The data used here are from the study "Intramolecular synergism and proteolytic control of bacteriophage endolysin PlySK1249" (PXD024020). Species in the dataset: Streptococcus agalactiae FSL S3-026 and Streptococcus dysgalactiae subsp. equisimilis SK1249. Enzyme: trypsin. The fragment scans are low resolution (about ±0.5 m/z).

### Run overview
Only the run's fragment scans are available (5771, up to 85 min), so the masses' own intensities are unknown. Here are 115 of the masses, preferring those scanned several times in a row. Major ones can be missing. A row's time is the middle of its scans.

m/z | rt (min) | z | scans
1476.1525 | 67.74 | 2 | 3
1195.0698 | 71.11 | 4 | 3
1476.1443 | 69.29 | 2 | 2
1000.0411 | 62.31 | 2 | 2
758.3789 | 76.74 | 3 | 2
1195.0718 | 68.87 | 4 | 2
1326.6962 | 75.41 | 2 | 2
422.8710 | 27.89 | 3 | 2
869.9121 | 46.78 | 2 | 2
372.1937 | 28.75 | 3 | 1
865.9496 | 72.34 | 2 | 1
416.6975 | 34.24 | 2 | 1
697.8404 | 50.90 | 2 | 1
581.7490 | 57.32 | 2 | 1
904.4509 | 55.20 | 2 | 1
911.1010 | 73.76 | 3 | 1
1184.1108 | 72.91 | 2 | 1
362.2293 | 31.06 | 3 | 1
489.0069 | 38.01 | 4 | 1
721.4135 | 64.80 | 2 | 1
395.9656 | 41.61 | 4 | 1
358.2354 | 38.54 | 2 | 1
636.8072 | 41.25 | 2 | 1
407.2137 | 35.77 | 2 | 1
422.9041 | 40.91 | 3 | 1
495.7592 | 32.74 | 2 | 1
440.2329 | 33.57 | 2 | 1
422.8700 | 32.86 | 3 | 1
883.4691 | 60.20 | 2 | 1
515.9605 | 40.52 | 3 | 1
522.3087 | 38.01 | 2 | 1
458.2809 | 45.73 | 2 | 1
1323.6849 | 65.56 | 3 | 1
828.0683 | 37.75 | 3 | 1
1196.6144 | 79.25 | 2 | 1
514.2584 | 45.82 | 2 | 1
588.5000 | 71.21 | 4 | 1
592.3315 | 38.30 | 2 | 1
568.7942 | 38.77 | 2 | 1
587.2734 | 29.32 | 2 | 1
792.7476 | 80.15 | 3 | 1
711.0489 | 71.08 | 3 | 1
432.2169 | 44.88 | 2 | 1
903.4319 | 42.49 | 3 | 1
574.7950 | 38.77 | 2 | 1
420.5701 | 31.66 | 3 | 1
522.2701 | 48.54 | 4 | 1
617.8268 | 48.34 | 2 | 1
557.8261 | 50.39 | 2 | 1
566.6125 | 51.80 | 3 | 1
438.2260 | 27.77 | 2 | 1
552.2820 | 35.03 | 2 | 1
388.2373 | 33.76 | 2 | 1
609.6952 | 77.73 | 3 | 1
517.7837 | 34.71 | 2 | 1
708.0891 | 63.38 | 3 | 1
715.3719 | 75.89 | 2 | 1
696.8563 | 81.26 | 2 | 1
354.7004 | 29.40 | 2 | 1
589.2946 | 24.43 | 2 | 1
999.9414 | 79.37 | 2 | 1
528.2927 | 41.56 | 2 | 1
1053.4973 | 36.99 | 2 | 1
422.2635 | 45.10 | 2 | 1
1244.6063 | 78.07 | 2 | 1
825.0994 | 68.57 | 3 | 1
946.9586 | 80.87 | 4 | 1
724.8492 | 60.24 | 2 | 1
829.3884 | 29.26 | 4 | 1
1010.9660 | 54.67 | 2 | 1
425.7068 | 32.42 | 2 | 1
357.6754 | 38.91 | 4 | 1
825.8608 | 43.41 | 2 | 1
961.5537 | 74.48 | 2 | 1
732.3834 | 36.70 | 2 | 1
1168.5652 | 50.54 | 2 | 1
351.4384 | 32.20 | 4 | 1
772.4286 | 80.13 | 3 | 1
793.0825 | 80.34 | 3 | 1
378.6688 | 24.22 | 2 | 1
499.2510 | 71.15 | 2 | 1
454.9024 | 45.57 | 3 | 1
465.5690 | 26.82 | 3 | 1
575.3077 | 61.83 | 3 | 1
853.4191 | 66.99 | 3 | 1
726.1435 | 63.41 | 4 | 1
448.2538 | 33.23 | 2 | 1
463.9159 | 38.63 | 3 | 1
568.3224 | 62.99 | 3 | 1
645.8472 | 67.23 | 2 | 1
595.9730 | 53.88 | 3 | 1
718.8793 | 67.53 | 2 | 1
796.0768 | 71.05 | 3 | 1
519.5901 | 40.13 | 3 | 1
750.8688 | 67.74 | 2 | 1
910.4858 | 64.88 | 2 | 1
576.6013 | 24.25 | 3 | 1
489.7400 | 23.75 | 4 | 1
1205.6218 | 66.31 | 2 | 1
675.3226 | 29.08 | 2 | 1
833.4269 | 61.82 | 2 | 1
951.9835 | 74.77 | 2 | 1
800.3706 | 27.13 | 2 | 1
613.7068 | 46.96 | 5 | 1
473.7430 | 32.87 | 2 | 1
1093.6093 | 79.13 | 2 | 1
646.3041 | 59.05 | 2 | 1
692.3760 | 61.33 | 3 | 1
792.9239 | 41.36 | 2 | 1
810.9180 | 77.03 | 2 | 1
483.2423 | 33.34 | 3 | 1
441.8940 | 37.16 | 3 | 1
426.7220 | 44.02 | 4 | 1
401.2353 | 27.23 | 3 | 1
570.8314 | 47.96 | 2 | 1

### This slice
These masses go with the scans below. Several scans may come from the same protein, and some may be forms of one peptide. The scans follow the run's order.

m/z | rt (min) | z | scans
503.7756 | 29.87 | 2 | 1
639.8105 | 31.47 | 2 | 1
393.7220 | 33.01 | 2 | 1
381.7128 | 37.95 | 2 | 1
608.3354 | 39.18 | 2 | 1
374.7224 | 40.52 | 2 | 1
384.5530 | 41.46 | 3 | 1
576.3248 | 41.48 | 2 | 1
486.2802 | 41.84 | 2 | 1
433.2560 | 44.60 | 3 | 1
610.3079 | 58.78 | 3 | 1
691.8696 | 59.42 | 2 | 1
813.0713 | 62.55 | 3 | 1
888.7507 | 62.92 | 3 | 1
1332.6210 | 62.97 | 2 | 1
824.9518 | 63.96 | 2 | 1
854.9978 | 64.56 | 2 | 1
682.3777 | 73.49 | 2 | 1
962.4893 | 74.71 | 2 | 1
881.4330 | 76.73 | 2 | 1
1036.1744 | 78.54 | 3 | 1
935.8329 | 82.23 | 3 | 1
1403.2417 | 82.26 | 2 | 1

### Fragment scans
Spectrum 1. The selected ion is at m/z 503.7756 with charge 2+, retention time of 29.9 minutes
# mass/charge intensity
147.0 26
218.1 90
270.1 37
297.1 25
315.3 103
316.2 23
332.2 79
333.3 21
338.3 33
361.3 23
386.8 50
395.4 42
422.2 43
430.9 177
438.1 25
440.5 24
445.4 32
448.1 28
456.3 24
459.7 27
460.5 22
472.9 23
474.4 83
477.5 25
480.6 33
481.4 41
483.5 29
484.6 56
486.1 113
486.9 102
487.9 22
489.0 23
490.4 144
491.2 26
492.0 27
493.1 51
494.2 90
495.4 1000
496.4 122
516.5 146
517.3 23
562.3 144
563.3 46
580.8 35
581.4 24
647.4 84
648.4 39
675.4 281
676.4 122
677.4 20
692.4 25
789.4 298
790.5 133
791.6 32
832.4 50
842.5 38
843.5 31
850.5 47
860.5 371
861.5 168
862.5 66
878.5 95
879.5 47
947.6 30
Suggested sequence: RGFSNINAK
Chance of being right: 99%
Protein: Large ribosomal subunit protein uL15 (rplO, Q8E7S2)
Fragment assignments:
y1+ 147.0
y2+ 218.1
y3+ 332.2
y4+ 445.4
y8+ 850.5
b3+ 361.3
b5+ 562.3
b6+ 675.4
b7+ 789.4
b8+ 860.5
b8++ 430.9
b8-H2O+ 842.5
a6+ 647.4
b5+ M+1 563.3
b6+ M+1 676.4
b7+ M+1 790.5
b8+ M+1 861.5

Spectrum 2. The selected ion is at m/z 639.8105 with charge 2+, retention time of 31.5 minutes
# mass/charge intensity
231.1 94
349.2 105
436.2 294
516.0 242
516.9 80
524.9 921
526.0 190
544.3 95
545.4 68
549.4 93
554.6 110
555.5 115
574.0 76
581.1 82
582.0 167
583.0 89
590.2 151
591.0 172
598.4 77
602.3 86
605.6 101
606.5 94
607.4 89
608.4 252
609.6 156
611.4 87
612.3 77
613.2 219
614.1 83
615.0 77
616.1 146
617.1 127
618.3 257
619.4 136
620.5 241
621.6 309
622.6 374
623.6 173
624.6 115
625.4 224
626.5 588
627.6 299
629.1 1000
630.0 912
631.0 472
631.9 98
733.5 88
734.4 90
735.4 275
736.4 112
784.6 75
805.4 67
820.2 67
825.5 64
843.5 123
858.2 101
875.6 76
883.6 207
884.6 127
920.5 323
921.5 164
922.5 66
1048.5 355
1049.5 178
Suggested sequence: TEQGQVSLSSDK
Chance of being right: 99%
Protein: Hyaluronate lyase (hylB, Q53591)
Fragment assignments:
y3+ 349.2
y4+ 436.2
y5+ 549.4
y7+ 735.4
y9+ 920.5
y10+ 1048.5
y10++ 524.9
b2+ 231.1
b5+ 544.3
b8+ 843.5
y6-H2O+ 618.3
b6-H2O+ 625.4
b8-H2O+ 825.5
y6-H2O+ M+1 619.4
y7+ M+1 736.4
y9+ M+1 921.5
y10+ M+1 1049.5

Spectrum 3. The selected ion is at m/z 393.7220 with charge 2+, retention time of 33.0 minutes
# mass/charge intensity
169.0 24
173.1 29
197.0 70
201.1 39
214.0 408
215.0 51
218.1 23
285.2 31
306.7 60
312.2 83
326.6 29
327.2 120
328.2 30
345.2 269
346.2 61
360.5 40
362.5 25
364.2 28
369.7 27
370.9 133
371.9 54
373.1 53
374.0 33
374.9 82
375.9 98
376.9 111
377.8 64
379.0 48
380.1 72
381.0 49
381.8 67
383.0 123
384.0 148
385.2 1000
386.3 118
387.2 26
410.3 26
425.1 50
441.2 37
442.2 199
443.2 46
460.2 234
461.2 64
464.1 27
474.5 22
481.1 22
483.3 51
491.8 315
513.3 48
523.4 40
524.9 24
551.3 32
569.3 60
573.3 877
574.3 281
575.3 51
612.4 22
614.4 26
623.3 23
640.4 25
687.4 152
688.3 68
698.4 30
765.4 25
Suggested sequence: VNIDPTK
Chance of being right: 99%
Protein: Hyaluronate lyase (hylB, Q53591) (or a close relative)
Fragment assignments:
y3+ 345.2
y4+ 460.2
y5+ 573.3
y6+ 687.4
b2+ 214.0
b3+ 327.2
b4+ 442.2
b6+ 640.4
b2-NH3+ 197.0
b4-NH3+ 425.1
b6-NH3+ 623.3
y4+ M+1 461.2
y5+ M+1 574.3
y6+ M+1 688.3

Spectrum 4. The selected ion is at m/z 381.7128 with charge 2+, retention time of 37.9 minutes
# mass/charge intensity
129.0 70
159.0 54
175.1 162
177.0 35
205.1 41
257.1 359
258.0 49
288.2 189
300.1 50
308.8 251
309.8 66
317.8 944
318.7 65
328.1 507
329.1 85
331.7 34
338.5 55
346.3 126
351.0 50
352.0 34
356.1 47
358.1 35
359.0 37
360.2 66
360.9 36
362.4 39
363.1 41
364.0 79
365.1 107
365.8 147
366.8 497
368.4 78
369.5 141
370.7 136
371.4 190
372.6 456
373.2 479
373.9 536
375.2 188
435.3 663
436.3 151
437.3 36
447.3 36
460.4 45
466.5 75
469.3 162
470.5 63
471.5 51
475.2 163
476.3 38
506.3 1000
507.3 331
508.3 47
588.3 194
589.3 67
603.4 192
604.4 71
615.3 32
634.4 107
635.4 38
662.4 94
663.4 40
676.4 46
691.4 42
Suggested sequence: AGQAFLR
Chance of being right: 90%
Protein: Hyaluronate lyase (hylB, Q53591)
Fragment assignments:
y1+ 175.1
y2+ 288.2
y3+ 435.3
y4+ 506.3
y5+ 634.4
y5++ 317.8
y6+ 691.4
y6++ 346.3
b2+ 129.0
b3+ 257.1
b4+ 328.1
b5+ 475.2
b6+ 588.3
a4+ 300.1
precursor-H2O++ 372.6
y3+ M+1 436.3
b5+ M+1 476.3
y4+ M+1 507.3
b6+ M+1 589.3
y5+ M+1 635.4

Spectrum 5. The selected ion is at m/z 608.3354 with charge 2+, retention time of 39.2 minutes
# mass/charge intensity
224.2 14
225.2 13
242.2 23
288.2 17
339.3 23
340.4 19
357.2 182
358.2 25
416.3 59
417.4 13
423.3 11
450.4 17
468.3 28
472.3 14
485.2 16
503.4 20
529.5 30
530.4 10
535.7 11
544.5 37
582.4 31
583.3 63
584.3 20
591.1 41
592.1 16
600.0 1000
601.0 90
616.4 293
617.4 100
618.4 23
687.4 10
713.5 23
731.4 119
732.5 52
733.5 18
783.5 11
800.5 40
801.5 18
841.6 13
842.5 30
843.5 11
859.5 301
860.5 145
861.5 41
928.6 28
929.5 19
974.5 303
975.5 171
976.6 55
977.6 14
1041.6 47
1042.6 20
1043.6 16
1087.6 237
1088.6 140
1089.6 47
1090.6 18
Suggested sequence: KLDKDGQFHK
Chance of being right: 85%
Alternatives: other - 15%
Protein: Type I-C CRISPR-associated protein Cas8c/Csd1 (cas8c, A0A6H3FZN4)
Fragment assignments:
y5+ 616.4
y6+ 731.4
y7+ 859.5
y8+ 974.5
y9+ 1087.6
y9++ 544.5
b2+ 242.2
b3+ 357.2
y6-H2O+ 713.5
y7-NH3+ 842.5
b3-H2O+ 339.3
b4-NH3+ 468.3
b5-H2O+ 582.4
b5-NH3+ 583.3
a9+ 1041.6
b3+ M+1 358.2
b5-NH3+ M+1 584.3
y5+ M+1 617.4
y6+ M+1 732.5
y7-NH3+ M+1 843.5
y7+ M+1 860.5
y8+ M+1 975.5
y9+ M+1 1088.6

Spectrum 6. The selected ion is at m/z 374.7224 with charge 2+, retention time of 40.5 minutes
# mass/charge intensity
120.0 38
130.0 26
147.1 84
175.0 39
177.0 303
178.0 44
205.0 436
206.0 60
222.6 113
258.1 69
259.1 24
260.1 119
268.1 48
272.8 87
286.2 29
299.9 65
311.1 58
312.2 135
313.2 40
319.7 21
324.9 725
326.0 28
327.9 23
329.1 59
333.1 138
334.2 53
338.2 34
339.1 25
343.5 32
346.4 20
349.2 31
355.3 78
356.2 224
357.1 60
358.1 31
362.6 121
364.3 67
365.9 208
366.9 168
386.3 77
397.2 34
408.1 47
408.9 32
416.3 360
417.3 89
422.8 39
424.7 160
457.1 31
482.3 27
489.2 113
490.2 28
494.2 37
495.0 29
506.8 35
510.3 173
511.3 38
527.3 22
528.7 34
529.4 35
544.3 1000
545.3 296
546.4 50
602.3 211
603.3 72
Suggested sequence: GFQGVIK
Chance of being right: 65%
Alternatives: other - 35%
Protein: Large ribosomal subunit protein uL3 (rplC, Q8E7T8), if the peptide is right
Fragment assignments:
y1+ 147.1
y2+ 260.1
y4+ 416.3
y5+ 544.3
y5++ 272.8
b2+ 205.0
b3+ 333.1
b5+ 489.2
b6+ 602.3
y5-NH3+ 527.3
a2+ 177.0
precursor-H2O++ 365.9
F immonium 120.0
y4+ M+1 417.3
b5+ M+1 490.2
y5+ M+1 545.3
b6+ M+1 603.3

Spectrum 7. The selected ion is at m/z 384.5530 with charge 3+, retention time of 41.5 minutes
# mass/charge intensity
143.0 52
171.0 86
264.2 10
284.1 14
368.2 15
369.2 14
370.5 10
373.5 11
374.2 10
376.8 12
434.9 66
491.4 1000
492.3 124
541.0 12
Suggested sequence: AVLILDEHNK
Chance of being right: 90%
Protein: Thiol peroxidase (tpx, Q8DZH0)
Fragment assignments:
y7++ 434.9
y8++ 491.4
b2+ 171.0
a2+ 143.0

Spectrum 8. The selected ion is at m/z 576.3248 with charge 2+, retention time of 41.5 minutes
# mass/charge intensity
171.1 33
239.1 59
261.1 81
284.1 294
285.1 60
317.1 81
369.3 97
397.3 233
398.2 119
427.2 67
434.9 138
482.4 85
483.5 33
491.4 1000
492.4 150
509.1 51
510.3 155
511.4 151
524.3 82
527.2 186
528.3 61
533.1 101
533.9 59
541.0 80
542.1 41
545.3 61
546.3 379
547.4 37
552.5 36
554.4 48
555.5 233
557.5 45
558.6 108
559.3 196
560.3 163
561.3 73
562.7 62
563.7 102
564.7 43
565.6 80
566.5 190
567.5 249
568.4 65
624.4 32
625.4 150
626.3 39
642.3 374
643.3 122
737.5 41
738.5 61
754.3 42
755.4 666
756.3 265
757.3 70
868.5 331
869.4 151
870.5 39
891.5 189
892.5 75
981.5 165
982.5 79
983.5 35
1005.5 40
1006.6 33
Same neutral mass as scan 7, at another charge and at about the same time. Recurring here: that scan's b2+, y7++ and y8++.
Suggested sequence: AVLILDEHNK
Chance of being right: 99%
Protein: Thiol peroxidase (tpx, Q8DZH0)
Fragment assignments:
y2+ 261.1
y3+ 398.2
y4+ 527.2
y5+ 642.3
y6+ 755.4
y7+ 868.5
y7++ 434.9
y8+ 981.5
y8++ 491.4
y9++ 541.0
b2+ 171.1
b3+ 284.1
b4+ 397.3
b5+ 510.3
b6+ 625.4
b7+ 754.3
b8+ 891.5
b9+ 1005.5
y4-H2O+ 509.1
y5-H2O+ 624.4
a4+ 369.3
y8-H2O++ or a5+ 482.4
precursor-H2O++ 567.5
y4+ M+1 528.3
b6+ M+1 626.3
y5+ M+1 643.3
y6+ M+1 756.3
y7+ M+1 869.4
b8+ M+1 892.5
y8+ M+1 982.5
b9+ M+1 1006.6

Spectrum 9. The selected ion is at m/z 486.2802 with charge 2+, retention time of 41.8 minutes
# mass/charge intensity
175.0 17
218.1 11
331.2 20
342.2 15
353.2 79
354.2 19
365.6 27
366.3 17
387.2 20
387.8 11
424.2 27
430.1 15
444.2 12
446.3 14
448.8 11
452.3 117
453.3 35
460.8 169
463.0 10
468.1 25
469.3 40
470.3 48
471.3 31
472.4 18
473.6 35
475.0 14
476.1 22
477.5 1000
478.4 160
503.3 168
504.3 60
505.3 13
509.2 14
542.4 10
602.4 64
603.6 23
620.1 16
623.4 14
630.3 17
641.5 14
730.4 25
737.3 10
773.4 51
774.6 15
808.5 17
Suggested sequence: QLQVGDIAK
Chance of being right: 98%
Protein: Thiol peroxidase (tpx, Q8DZH0)
Fragment assignments:
y3+ 331.2
y5+ 503.3
y6+ 602.4
y7+ 730.4
y7++ 365.6
b4+ 469.3
b3-NH3+ 353.2
b4-NH3+ 452.3
precursor-H2O++ 477.5
b3-NH3+ M+1 354.2
b4-NH3+ M+1 453.3
y5+ M+1 504.3
y6+ M+1 603.6

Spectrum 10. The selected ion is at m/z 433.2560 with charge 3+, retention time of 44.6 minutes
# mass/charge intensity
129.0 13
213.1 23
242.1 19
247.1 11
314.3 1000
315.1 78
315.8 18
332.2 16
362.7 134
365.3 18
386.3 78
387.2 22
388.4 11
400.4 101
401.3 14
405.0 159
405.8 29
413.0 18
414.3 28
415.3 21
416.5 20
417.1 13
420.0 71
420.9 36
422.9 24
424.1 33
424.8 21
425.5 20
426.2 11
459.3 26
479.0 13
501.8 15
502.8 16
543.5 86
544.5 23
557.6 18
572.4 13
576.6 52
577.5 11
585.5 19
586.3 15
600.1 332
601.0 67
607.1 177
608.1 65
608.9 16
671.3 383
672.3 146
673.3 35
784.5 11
Suggested sequence: QGEKPSVIAQIK
Chance of being right: 99%
Protein: MobA/MobL family protein (A0A0K0TPW8)
Fragment assignments:
y4+ 459.3
y6+ 671.3
b6++ 314.3
y6+ M+1 672.3

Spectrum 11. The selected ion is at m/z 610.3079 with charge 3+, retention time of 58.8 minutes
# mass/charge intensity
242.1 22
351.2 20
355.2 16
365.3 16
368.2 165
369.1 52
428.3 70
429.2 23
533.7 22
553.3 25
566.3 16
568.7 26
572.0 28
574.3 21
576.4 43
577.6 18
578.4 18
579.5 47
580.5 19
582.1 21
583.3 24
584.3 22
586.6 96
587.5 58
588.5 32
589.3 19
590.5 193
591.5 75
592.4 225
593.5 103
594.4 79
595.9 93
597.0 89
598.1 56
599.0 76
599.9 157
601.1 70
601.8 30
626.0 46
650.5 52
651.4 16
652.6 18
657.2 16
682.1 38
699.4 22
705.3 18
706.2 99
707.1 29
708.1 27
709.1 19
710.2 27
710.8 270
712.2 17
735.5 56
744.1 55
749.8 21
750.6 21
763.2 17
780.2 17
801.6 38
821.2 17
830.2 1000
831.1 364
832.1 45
Suggested sequence: AVGDAEDLSHALAFTSPK
Chance of being right: 99%
Protein: L-lactate dehydrogenase (ldh, Q8E5N4)
Fragment assignments:
y5+ 579.5
y6+ 650.5
y11++ 586.6
y14++ 744.1
y15++ 801.6
y16++ 830.2
b11++ 533.7
b12++ 590.5
b13++ 626.0
y5+ M+1 580.5
y6+ M+1 651.4

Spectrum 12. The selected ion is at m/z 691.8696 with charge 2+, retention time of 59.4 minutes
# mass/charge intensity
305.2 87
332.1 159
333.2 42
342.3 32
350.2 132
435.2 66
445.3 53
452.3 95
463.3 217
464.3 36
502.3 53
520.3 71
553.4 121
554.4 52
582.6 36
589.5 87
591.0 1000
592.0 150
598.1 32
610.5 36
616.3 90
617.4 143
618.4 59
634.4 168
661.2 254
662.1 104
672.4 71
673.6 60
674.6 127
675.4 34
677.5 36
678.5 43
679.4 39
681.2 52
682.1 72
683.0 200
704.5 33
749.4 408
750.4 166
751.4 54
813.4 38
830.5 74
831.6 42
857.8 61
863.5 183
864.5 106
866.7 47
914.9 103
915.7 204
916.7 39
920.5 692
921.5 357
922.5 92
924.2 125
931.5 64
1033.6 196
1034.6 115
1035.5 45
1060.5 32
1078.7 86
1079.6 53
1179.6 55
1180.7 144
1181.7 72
Suggested sequence: TTFLGNPVTFTGK
Chance of being right: 99%
Protein: Thiol peroxidase (tpx, Q8DZH0)
Fragment assignments:
y3+ 305.2
y4+ 452.3
y5+ 553.4
y7+ 749.4
y8+ 863.5
y9+ 920.5
y10+ 1033.6
y11+ 1180.7
y11++ 591.0
b3+ 350.2
b4+ 463.3
b5+ 520.3
b6+ 634.4
b8+ 830.5
b9+ 931.5
b10+ 1078.7
b11+ 1179.6
b3-H2O+ 332.1
b4-H2O+ 445.3
b5-H2O+ 502.3
b6-H2O+ 616.3
b6-NH3+ 617.4
b8-NH3+ 813.4
b10-H2O+ 1060.5
precursor-H2O++ 683.0
b4+ M+1 464.3
y5+ M+1 554.4
b6-NH3+ M+1 618.4
y7+ M+1 750.4
b8+ M+1 831.6
y8+ M+1 864.5
y9+ M+1 921.5
y10+ M+1 1034.6
b10+ M+1 1079.6
y11+ M+1 1181.7

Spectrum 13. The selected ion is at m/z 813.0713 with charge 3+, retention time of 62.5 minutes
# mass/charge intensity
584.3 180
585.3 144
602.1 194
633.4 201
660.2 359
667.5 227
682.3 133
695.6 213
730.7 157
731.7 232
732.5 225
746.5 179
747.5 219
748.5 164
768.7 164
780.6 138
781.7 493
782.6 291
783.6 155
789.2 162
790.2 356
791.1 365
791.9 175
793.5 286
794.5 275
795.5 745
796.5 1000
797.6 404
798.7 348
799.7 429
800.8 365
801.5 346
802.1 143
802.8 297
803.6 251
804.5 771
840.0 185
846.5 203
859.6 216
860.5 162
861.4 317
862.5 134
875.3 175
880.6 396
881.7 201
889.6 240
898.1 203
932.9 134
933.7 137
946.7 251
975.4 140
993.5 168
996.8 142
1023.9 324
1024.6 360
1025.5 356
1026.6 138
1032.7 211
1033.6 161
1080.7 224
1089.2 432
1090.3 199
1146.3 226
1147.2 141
Suggested sequence: DSEHPQPVTTQIEESVNTALNK
Chance of being right: 99%
Protein: Hyaluronate lyase (hylB, Q53591)
Fragment assignments:
y6+ 660.2
y8+ 846.5
y9+ 975.4
b12++ 667.5
b14++ 796.5
b15++ 840.0
b16++ 889.6
b17++ 946.7
b19++ 1032.7
b20++ 1089.2
b21++ 1146.3

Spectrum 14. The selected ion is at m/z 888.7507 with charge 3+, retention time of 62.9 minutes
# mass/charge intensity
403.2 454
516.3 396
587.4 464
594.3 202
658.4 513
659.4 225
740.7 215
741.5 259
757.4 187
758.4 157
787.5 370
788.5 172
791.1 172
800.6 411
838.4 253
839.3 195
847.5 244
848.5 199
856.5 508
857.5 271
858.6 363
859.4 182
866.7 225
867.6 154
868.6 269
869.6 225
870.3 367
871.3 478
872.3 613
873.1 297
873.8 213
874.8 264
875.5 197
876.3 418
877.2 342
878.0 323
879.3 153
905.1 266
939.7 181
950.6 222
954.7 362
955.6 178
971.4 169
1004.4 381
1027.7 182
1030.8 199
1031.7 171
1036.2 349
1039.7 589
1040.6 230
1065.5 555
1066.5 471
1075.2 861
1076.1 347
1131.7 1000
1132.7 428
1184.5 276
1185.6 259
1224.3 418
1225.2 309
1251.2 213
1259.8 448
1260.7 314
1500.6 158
Suggested sequence: VTYTEYVDNVNSDVDYEAAINAAK
Chance of being right: 99%
Protein: Thiol peroxidase (tpx, Q8DZH0)
Fragment assignments:
y4+ 403.2
y5+ 516.3
y6+ 587.4
y7+ 658.4
y8+ 787.5
y9+ 950.6
y10+ 1065.5
y14++ 740.7
y16++ 847.5
y17++ 905.1
y18++ 954.7
y19++ 1036.2
b5+ 594.3
b6+ 757.4
b7+ 856.5
b8+ 971.4
b10+ 1184.5
b13+ 1500.6
b14++ 800.6
b16++ 939.7
b17++ 1004.4
b18++ 1039.7
b19++ 1075.2
b20++ 1131.7
b22++ 1224.3
b23++ 1259.8
b7-H2O+ or y16-H2O++ 838.4
y7+ M+1 659.4
y8+ M+1 788.5
b7+ M+1 857.5
y10+ M+1 1066.5
b10+ M+1 1185.6

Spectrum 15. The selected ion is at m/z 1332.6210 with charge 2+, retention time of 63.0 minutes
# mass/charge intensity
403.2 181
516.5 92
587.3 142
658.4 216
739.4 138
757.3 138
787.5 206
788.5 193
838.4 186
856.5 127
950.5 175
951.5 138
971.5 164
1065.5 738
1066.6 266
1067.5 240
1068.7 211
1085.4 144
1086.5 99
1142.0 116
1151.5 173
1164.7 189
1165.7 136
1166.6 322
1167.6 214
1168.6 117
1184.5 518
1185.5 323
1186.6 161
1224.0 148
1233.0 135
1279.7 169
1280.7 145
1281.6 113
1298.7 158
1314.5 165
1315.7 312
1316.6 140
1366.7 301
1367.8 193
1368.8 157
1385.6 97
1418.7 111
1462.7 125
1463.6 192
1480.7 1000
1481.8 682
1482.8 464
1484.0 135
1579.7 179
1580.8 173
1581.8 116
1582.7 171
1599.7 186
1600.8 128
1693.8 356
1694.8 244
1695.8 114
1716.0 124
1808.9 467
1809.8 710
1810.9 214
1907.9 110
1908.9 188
Same neutral mass as scan 14, at another charge and at about the same time. Shared peaks include scan 14's b8+, b10+, y4+, y6+, y7+, y8+, y9+ and y10+.
Suggested sequence: VTYTEYVDNVNSDVDYEAAINAAK
Chance of being right: 99%
Protein: Thiol peroxidase (tpx, Q8DZH0)
Fragment assignments:
y4+ 403.2
y6+ 587.3
y7+ 658.4
y8+ 787.5
y9+ 950.5
y10+ 1065.5
y11+ 1164.7
y12+ 1279.7
y13+ 1366.7
y14+ 1480.7
y15+ 1579.7
y16+ 1693.8
y17+ 1808.9
y18+ 1907.9
y21++ 1151.5
b6+ 757.3
b7+ 856.5
b8+ 971.5
b9+ 1085.4
b10+ 1184.5
b11+ 1298.7
b12+ 1385.6
b14+ 1599.7
y14-H2O+ 1462.7
b6-H2O+ 739.4
b7-H2O+ 838.4
b10-H2O+ 1166.6
b14-NH3+ 1582.7
y10+ M+1 1066.6
b9+ M+1 1086.5
y11+ M+1 1165.7
b10+ M+1 1185.5
y13+ M+1 1367.8
y14+ M+1 1481.8
y15+ M+1 1580.8
b14+ M+1 1600.8
y16+ M+1 1694.8

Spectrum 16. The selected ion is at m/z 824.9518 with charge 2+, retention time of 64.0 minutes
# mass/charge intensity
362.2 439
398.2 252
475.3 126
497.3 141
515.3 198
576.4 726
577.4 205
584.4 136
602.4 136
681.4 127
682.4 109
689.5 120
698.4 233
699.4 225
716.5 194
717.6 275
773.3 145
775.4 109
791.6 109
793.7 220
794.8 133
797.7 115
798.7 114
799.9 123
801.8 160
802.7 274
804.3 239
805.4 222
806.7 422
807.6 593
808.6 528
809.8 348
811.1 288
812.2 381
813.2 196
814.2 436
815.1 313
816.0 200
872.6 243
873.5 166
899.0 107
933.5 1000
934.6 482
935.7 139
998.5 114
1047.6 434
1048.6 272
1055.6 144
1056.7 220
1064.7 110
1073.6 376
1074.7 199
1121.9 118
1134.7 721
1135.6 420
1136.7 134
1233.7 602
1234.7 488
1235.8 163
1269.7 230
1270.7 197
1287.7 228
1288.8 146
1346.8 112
Suggested sequence: NTSIVSNPFITISQK
Chance of being right: 99%
Protein: Hyaluronate lyase (hylB, Q53591)
Fragment assignments:
y3+ 362.2
y4+ 475.3
y5+ 576.4
y6+ 689.5
y8+ 933.5
y9+ 1047.6
y10+ 1134.7
y11+ 1233.7
y12+ 1346.8
y13++ 717.6
b5+ 515.3
b6+ 602.4
b7+ 716.5
b10+ 1073.6
b12+ 1287.7
b4-H2O+ 398.2
b5-H2O+ 497.3
b6-H2O+ 584.4
b7-H2O+ 698.4
b10-H2O+ 1055.6
b12-H2O+ 1269.7
y5+ M+1 577.4
y8+ M+1 934.6
y9+ M+1 1048.6
b10+ M+1 1074.7
y10+ M+1 1135.6
y11+ M+1 1234.7
b12+ M+1 1288.8

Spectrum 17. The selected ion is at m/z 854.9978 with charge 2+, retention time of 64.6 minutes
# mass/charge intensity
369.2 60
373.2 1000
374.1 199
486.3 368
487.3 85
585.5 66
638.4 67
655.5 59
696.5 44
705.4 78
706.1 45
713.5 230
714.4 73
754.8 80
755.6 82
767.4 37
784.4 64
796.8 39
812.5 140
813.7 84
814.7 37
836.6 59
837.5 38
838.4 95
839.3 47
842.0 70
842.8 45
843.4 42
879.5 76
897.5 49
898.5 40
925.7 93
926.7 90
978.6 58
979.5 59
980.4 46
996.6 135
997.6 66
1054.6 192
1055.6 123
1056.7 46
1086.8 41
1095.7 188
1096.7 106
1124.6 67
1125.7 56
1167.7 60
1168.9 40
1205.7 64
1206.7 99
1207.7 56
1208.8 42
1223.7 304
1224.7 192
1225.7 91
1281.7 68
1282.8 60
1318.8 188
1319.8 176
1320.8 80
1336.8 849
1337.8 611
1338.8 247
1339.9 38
Suggested sequence: VTVQNLEIVQVIPEK
Chance of being right: 99%
Protein: Large ribosomal subunit protein uL3 (rplC, Q8E7T8)
Fragment assignments:
y3+ 373.2
y4+ 486.3
y5+ 585.5
y6+ 713.5
y7+ 812.5
y8+ 925.7
y9+ 1054.6
y10+ 1167.7
y11+ 1281.7
y13++ 754.8
b6+ 655.5
b7+ 784.4
b8+ 897.5
b9+ 996.6
b10+ 1124.6
b11+ 1223.7
b12+ 1336.8
b6-NH3+ 638.4
b7-NH3+ 767.4
b8-H2O+ 879.5
b9-H2O+ 978.6
b9-NH3+ 979.5
b11-H2O+ 1205.7
b11-NH3+ 1206.7
b12-H2O+ 1318.8
y3+ M+1 374.1
y4+ M+1 487.3
y6+ M+1 714.4
y7+ M+1 813.7
b9-NH3+ M+1 980.4
b9+ M+1 997.6
y9+ M+1 1055.6
b10+ M+1 1125.7
y10+ M+1 1168.9
b11-NH3+ M+1 1207.7
b11+ M+1 1224.7
y11+ M+1 1282.8
b12+ M+1 1337.8

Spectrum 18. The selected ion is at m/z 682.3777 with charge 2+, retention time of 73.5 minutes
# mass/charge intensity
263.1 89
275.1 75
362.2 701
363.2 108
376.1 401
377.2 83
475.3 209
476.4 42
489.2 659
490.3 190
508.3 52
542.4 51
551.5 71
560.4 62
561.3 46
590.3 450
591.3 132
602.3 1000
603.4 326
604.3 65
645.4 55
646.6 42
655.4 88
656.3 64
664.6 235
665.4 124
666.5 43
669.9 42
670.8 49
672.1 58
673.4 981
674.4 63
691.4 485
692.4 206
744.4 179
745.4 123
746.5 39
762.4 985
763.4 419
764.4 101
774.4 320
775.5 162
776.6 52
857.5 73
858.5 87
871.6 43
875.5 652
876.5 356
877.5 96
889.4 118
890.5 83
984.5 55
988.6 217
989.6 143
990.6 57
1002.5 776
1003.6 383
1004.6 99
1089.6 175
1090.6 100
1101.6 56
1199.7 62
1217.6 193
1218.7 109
Suggested sequence: DFLLIATDLSQK
Chance of being right: 99%
Protein: Thiol peroxidase (tpx, Q8DZH0)
Fragment assignments:
y2+ 275.1
y3+ 362.2
y4+ 475.3
y5+ 590.3
y6+ 691.4
y7+ 762.4
y8+ 875.5
y9+ 988.6
y10+ 1101.6
y10++ 551.5
b2+ 263.1
b3+ 376.1
b4+ 489.2
b5+ 602.3
b7+ 774.4
b8+ 889.4
b9+ 1002.5
b10+ 1089.6
b11+ 1217.6
y7-H2O+ 744.4
y8-H2O+ 857.5
y8-NH3+ 858.5
y10-H2O++ 542.4
b6-H2O+ 655.4
b9-H2O+ 984.5
b11-H2O+ 1199.7
a6+ 645.4
y3+ M+1 363.2
b3+ M+1 377.2
y4+ M+1 476.4
b4+ M+1 490.3
y5+ M+1 591.3
b5+ M+1 603.4
y6+ M+1 692.4
y7+ M+1 763.4
b7+ M+1 775.5
y8+ M+1 876.5
b8+ M+1 890.5
y9+ M+1 989.6
b9+ M+1 1003.6
b10+ M+1 1090.6
b11+ M+1 1218.7

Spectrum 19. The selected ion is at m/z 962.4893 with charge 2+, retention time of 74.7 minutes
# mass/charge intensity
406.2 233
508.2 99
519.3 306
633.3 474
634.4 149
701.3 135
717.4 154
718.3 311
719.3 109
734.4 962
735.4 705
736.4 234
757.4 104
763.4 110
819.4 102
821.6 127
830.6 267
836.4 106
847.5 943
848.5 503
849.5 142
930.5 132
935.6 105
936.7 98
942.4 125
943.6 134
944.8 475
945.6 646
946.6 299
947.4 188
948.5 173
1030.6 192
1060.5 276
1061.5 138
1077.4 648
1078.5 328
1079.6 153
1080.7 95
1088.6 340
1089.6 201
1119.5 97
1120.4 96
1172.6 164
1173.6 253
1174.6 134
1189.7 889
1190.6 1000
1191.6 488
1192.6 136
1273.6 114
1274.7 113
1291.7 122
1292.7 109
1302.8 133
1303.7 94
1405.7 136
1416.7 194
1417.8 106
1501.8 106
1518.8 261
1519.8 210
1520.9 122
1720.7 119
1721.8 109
Suggested sequence: YTNENITQILTNLSDGK
Chance of being right: 99%
Protein: Amino acid ABC transporter substrate-binding protein (yxeM_2, A0A0H1UH97)
Fragment assignments:
y4+ 406.2
y5+ 519.3
y6+ 633.3
y7+ 734.4
y8+ 847.5
y10+ 1088.6
y11+ 1189.7
y12+ 1302.8
y13+ 1416.7
y15++ 830.6
b4+ 508.2
b7+ 836.4
b9+ 1077.4
b10+ 1190.6
b11+ 1291.7
b12+ 1405.7
b13+ 1518.8
b15+ 1720.7
y9-NH3+ 943.6
y15-H2O++ 821.6
b6-NH3+ 718.3
b7-NH3+ 819.4
b9-NH3+ 1060.5
b10-NH3+ 1173.6
b11-H2O+ 1273.6
b13-NH3+ 1501.8
b6-H2O+ or y7-NH3+ 717.4
b10-H2O+ or y11-NH3+ 1172.6
y6+ M+1 634.4
b6-NH3+ M+1 719.3
y8+ M+1 848.5
b9-NH3+ M+1 1061.5
b9+ M+1 1078.5
y10+ M+1 1089.6
b10-NH3+ M+1 1174.6
b10+ M+1 1191.6
b11-H2O+ M+1 1274.7
b11+ M+1 1292.7
y12+ M+1 1303.7
y13+ M+1 1417.8
b13+ M+1 1519.8
b15+ M+1 1721.8

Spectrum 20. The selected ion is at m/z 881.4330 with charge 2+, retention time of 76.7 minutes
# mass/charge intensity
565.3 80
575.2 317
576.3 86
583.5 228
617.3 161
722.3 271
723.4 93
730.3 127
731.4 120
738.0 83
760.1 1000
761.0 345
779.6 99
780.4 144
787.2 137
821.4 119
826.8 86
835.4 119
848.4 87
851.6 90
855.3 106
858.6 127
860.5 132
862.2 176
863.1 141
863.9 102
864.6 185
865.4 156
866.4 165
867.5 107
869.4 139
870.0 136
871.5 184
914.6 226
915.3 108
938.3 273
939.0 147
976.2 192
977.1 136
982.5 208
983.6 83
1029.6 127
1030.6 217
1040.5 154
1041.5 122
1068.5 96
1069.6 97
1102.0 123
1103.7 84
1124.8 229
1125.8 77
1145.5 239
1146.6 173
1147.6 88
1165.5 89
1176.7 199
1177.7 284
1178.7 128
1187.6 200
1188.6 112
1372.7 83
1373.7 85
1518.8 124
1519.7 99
Suggested sequence: DQPYIYFIFGQDQK
Chance of being right: 99%
Protein: Amino acid ABC transporter substrate-binding protein (yxeM_2, A0A0H1UH97)
Fragment assignments:
y5+ 575.2
y6+ 722.3
y7+ 835.4
y8+ 982.5
y9+ 1145.5
y12+ 1518.8
y12++ 760.1
b5+ 617.3
b6+ 780.4
b8+ 1040.5
b9+ 1187.6
b11+ 1372.7
y5+ M+1 576.3
y6+ M+1 723.4
y8+ M+1 983.6
b8+ M+1 1041.5
y9+ M+1 1146.6
b9+ M+1 1188.6
b11+ M+1 1373.7
y12+ M+1 1519.7

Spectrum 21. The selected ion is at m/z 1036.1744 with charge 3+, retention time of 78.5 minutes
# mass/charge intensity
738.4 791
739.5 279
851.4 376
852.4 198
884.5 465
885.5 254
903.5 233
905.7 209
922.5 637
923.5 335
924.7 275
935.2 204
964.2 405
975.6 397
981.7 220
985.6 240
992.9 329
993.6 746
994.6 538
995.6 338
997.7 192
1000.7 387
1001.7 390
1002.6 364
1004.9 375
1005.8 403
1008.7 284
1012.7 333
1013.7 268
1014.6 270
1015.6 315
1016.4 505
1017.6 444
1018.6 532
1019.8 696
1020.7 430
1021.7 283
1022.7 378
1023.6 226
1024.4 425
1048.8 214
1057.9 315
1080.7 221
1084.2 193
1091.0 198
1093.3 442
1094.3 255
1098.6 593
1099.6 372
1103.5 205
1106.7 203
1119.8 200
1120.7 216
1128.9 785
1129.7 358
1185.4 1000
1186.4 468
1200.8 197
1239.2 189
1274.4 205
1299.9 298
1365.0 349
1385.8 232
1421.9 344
Suggested sequence: unidentified

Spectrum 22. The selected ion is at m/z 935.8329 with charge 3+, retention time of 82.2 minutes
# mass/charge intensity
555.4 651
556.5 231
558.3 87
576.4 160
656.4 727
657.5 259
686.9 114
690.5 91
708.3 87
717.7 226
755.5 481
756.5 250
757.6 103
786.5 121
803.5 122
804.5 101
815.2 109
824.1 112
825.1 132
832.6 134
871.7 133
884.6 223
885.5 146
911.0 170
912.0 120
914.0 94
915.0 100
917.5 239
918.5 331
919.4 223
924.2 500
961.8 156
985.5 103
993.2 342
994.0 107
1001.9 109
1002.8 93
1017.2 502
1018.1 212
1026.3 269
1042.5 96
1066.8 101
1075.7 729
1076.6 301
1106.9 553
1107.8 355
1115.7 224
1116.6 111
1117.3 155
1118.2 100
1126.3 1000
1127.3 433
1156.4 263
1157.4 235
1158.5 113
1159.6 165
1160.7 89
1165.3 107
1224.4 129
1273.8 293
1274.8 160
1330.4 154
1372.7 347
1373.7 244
Suggested sequence: EYALVNLDQLNVFEDGTEVTPVVLK
Chance of being right: 90%
Protein: Large ribosomal subunit protein uL15 (rplO, Q8E7S2)
Fragment assignments:
y5+ 555.4
y6+ 656.4
y7+ 755.5
y8+ 884.6
y9+ 985.5
y10+ 1042.5
y15++ 824.1
y18++ 1001.9
y20++ 1115.7
y21++ 1165.3
b6+ 690.5
b7+ 803.5
b8+ 918.5
b10+ 1159.6
b12+ 1372.7
b12++ 686.9
b14++ 825.1
b16++ 911.0
b19++ 1075.7
b20++ 1126.3
b23++ 1273.8
b5-H2O+ 558.3
b18-H2O++ 1017.2
y5+ M+1 556.5
y6+ M+1 657.5
y7+ M+1 756.5
y8+ M+1 885.5
b8+ M+1 919.4
b10+ M+1 1160.7
b12+ M+1 1373.7

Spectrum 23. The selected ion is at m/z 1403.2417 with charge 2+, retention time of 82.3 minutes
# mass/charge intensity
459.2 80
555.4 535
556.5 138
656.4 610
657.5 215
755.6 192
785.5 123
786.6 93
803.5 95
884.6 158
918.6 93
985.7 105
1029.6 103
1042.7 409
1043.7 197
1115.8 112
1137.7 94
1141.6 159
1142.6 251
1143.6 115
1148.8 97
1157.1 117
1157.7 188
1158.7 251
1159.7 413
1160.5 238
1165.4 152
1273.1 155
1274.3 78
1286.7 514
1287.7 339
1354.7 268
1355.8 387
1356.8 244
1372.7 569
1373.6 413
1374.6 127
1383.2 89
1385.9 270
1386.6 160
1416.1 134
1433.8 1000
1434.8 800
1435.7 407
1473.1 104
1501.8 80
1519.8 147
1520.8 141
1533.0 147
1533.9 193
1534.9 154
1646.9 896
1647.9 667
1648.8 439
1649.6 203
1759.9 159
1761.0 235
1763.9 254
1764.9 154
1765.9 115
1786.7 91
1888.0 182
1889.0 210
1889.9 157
The same neutral mass as scan 22, at another charge and at about the same time. The peaks in common include scan 22's y5+, y6+, y7+, y8+, y9+, y10+, y20++ and y21++.
Suggested sequence: EYALVNLDQLNVFEDGTEVTPVVLK
Chance of being right: 99%
Protein: Large ribosomal subunit protein uL15 (rplO, Q8E7S2)
Fragment assignments:
y5+ 555.4
y6+ 656.4
y7+ 755.6
y8+ 884.6
y9+ 985.7
y10+ 1042.7
y11+ 1157.7
y12+ 1286.7
y13+ 1433.8
y14+ 1533.0
y15+ 1646.9
y16+ 1759.9
y17+ 1888.0
y20++ 1115.8
y21++ 1165.4
b7+ 803.5
b8+ 918.6
b10+ 1159.7
b12+ 1372.7
b13+ 1519.8
b15+ 1763.9
b4-H2O+ 459.2
b7-H2O+ 785.5
b9-NH3+ 1029.6
b10-H2O+ 1141.6
b10-NH3+ 1142.6
b12-H2O+ 1354.7
b13-H2O+ 1501.8
y5+ M+1 556.5
y6+ M+1 657.5
y10+ M+1 1043.7
b10-NH3+ M+1 1143.6
b10+ M+1 1160.5
y12+ M+1 1287.7
b12+ M+1 1373.6
y13+ M+1 1434.8
b13+ M+1 1520.8
y15+ M+1 1647.9
b15+ M+1 1764.9
y17+ M+1 1889.0

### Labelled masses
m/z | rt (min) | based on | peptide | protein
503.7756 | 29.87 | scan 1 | RGFSNINAK | rplO
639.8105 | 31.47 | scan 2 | TEQGQVSLSSDK | hylB
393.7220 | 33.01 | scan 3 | VNIDPTK | hylB (or a close relative)
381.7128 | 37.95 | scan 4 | AGQAFLR | hylB
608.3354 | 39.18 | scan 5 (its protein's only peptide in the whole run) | KLDKDGQFHK | cas8c (rests on one peptide)
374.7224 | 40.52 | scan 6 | GFQGVIK (uncertain) | rplC, if the peptide is right
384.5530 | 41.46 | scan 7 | AVLILDEHNK | tpx
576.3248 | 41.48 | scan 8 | AVLILDEHNK | tpx
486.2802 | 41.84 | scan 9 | QLQVGDIAK | tpx
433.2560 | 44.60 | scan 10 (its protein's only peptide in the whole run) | QGEKPSVIAQIK | MobA/MobL family protein (A0A0K0TPW8) (rests on one peptide)
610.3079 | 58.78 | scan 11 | AVGDAEDLSHALAFTSPK | ldh
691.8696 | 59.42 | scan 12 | TTFLGNPVTFTGK | tpx
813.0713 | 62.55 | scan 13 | DSEHPQPVTTQIEESVNTALNK | hylB
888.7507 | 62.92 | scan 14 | VTYTEYVDNVNSDVDYEAAINAAK | tpx
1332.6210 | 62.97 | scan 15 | VTYTEYVDNVNSDVDYEAAINAAK | tpx
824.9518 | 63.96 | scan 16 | NTSIVSNPFITISQK | hylB
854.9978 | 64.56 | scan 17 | VTVQNLEIVQVIPEK | rplC
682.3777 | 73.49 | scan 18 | DFLLIATDLSQK | tpx
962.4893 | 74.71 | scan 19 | YTNENITQILTNLSDGK | Amino acid ABC transporter substrate-binding protein (A0A0H1UH97)
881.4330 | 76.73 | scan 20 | DQPYIYFIFGQDQK | Amino acid ABC transporter substrate-binding protein (A0A0H1UH97)
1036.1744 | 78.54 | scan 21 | unknown | -
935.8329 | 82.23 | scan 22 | EYALVNLDQLNVFEDGTEVTPVVLK | rplO
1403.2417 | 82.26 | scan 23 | EYALVNLDQLNVFEDGTEVTPVVLK | rplO

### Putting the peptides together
- Scans 1, 22 and 23: 2 peptides of Large ribosomal subunit protein uL15 (rplO, Q8E7S2). These scans cover residues 64-97 of its 146 residues.
- Scans 2, 3, 4, 13 and 16: 5 peptides of Hyaluronate lyase (hylB, Q53591). These scans cover residues 57-68, 78-84, 98-104, 170-191 and 869-883 of its 984 residues. 1 of the peptides could also come from a close relative.
- Scans 7, 8, 9, 12, 14, 15 and 18: 5 peptides of Thiol peroxidase (tpx, Q8DZH0). These scans cover residues 2-35 and 128-161 of its 164 residues.
- Scans 19 and 20: 2 peptides of Amino acid ABC transporter substrate-binding protein (yxeM_2, A0A0H1UH97). These scans cover residues 172-188 and 220-233 of its 277 residues.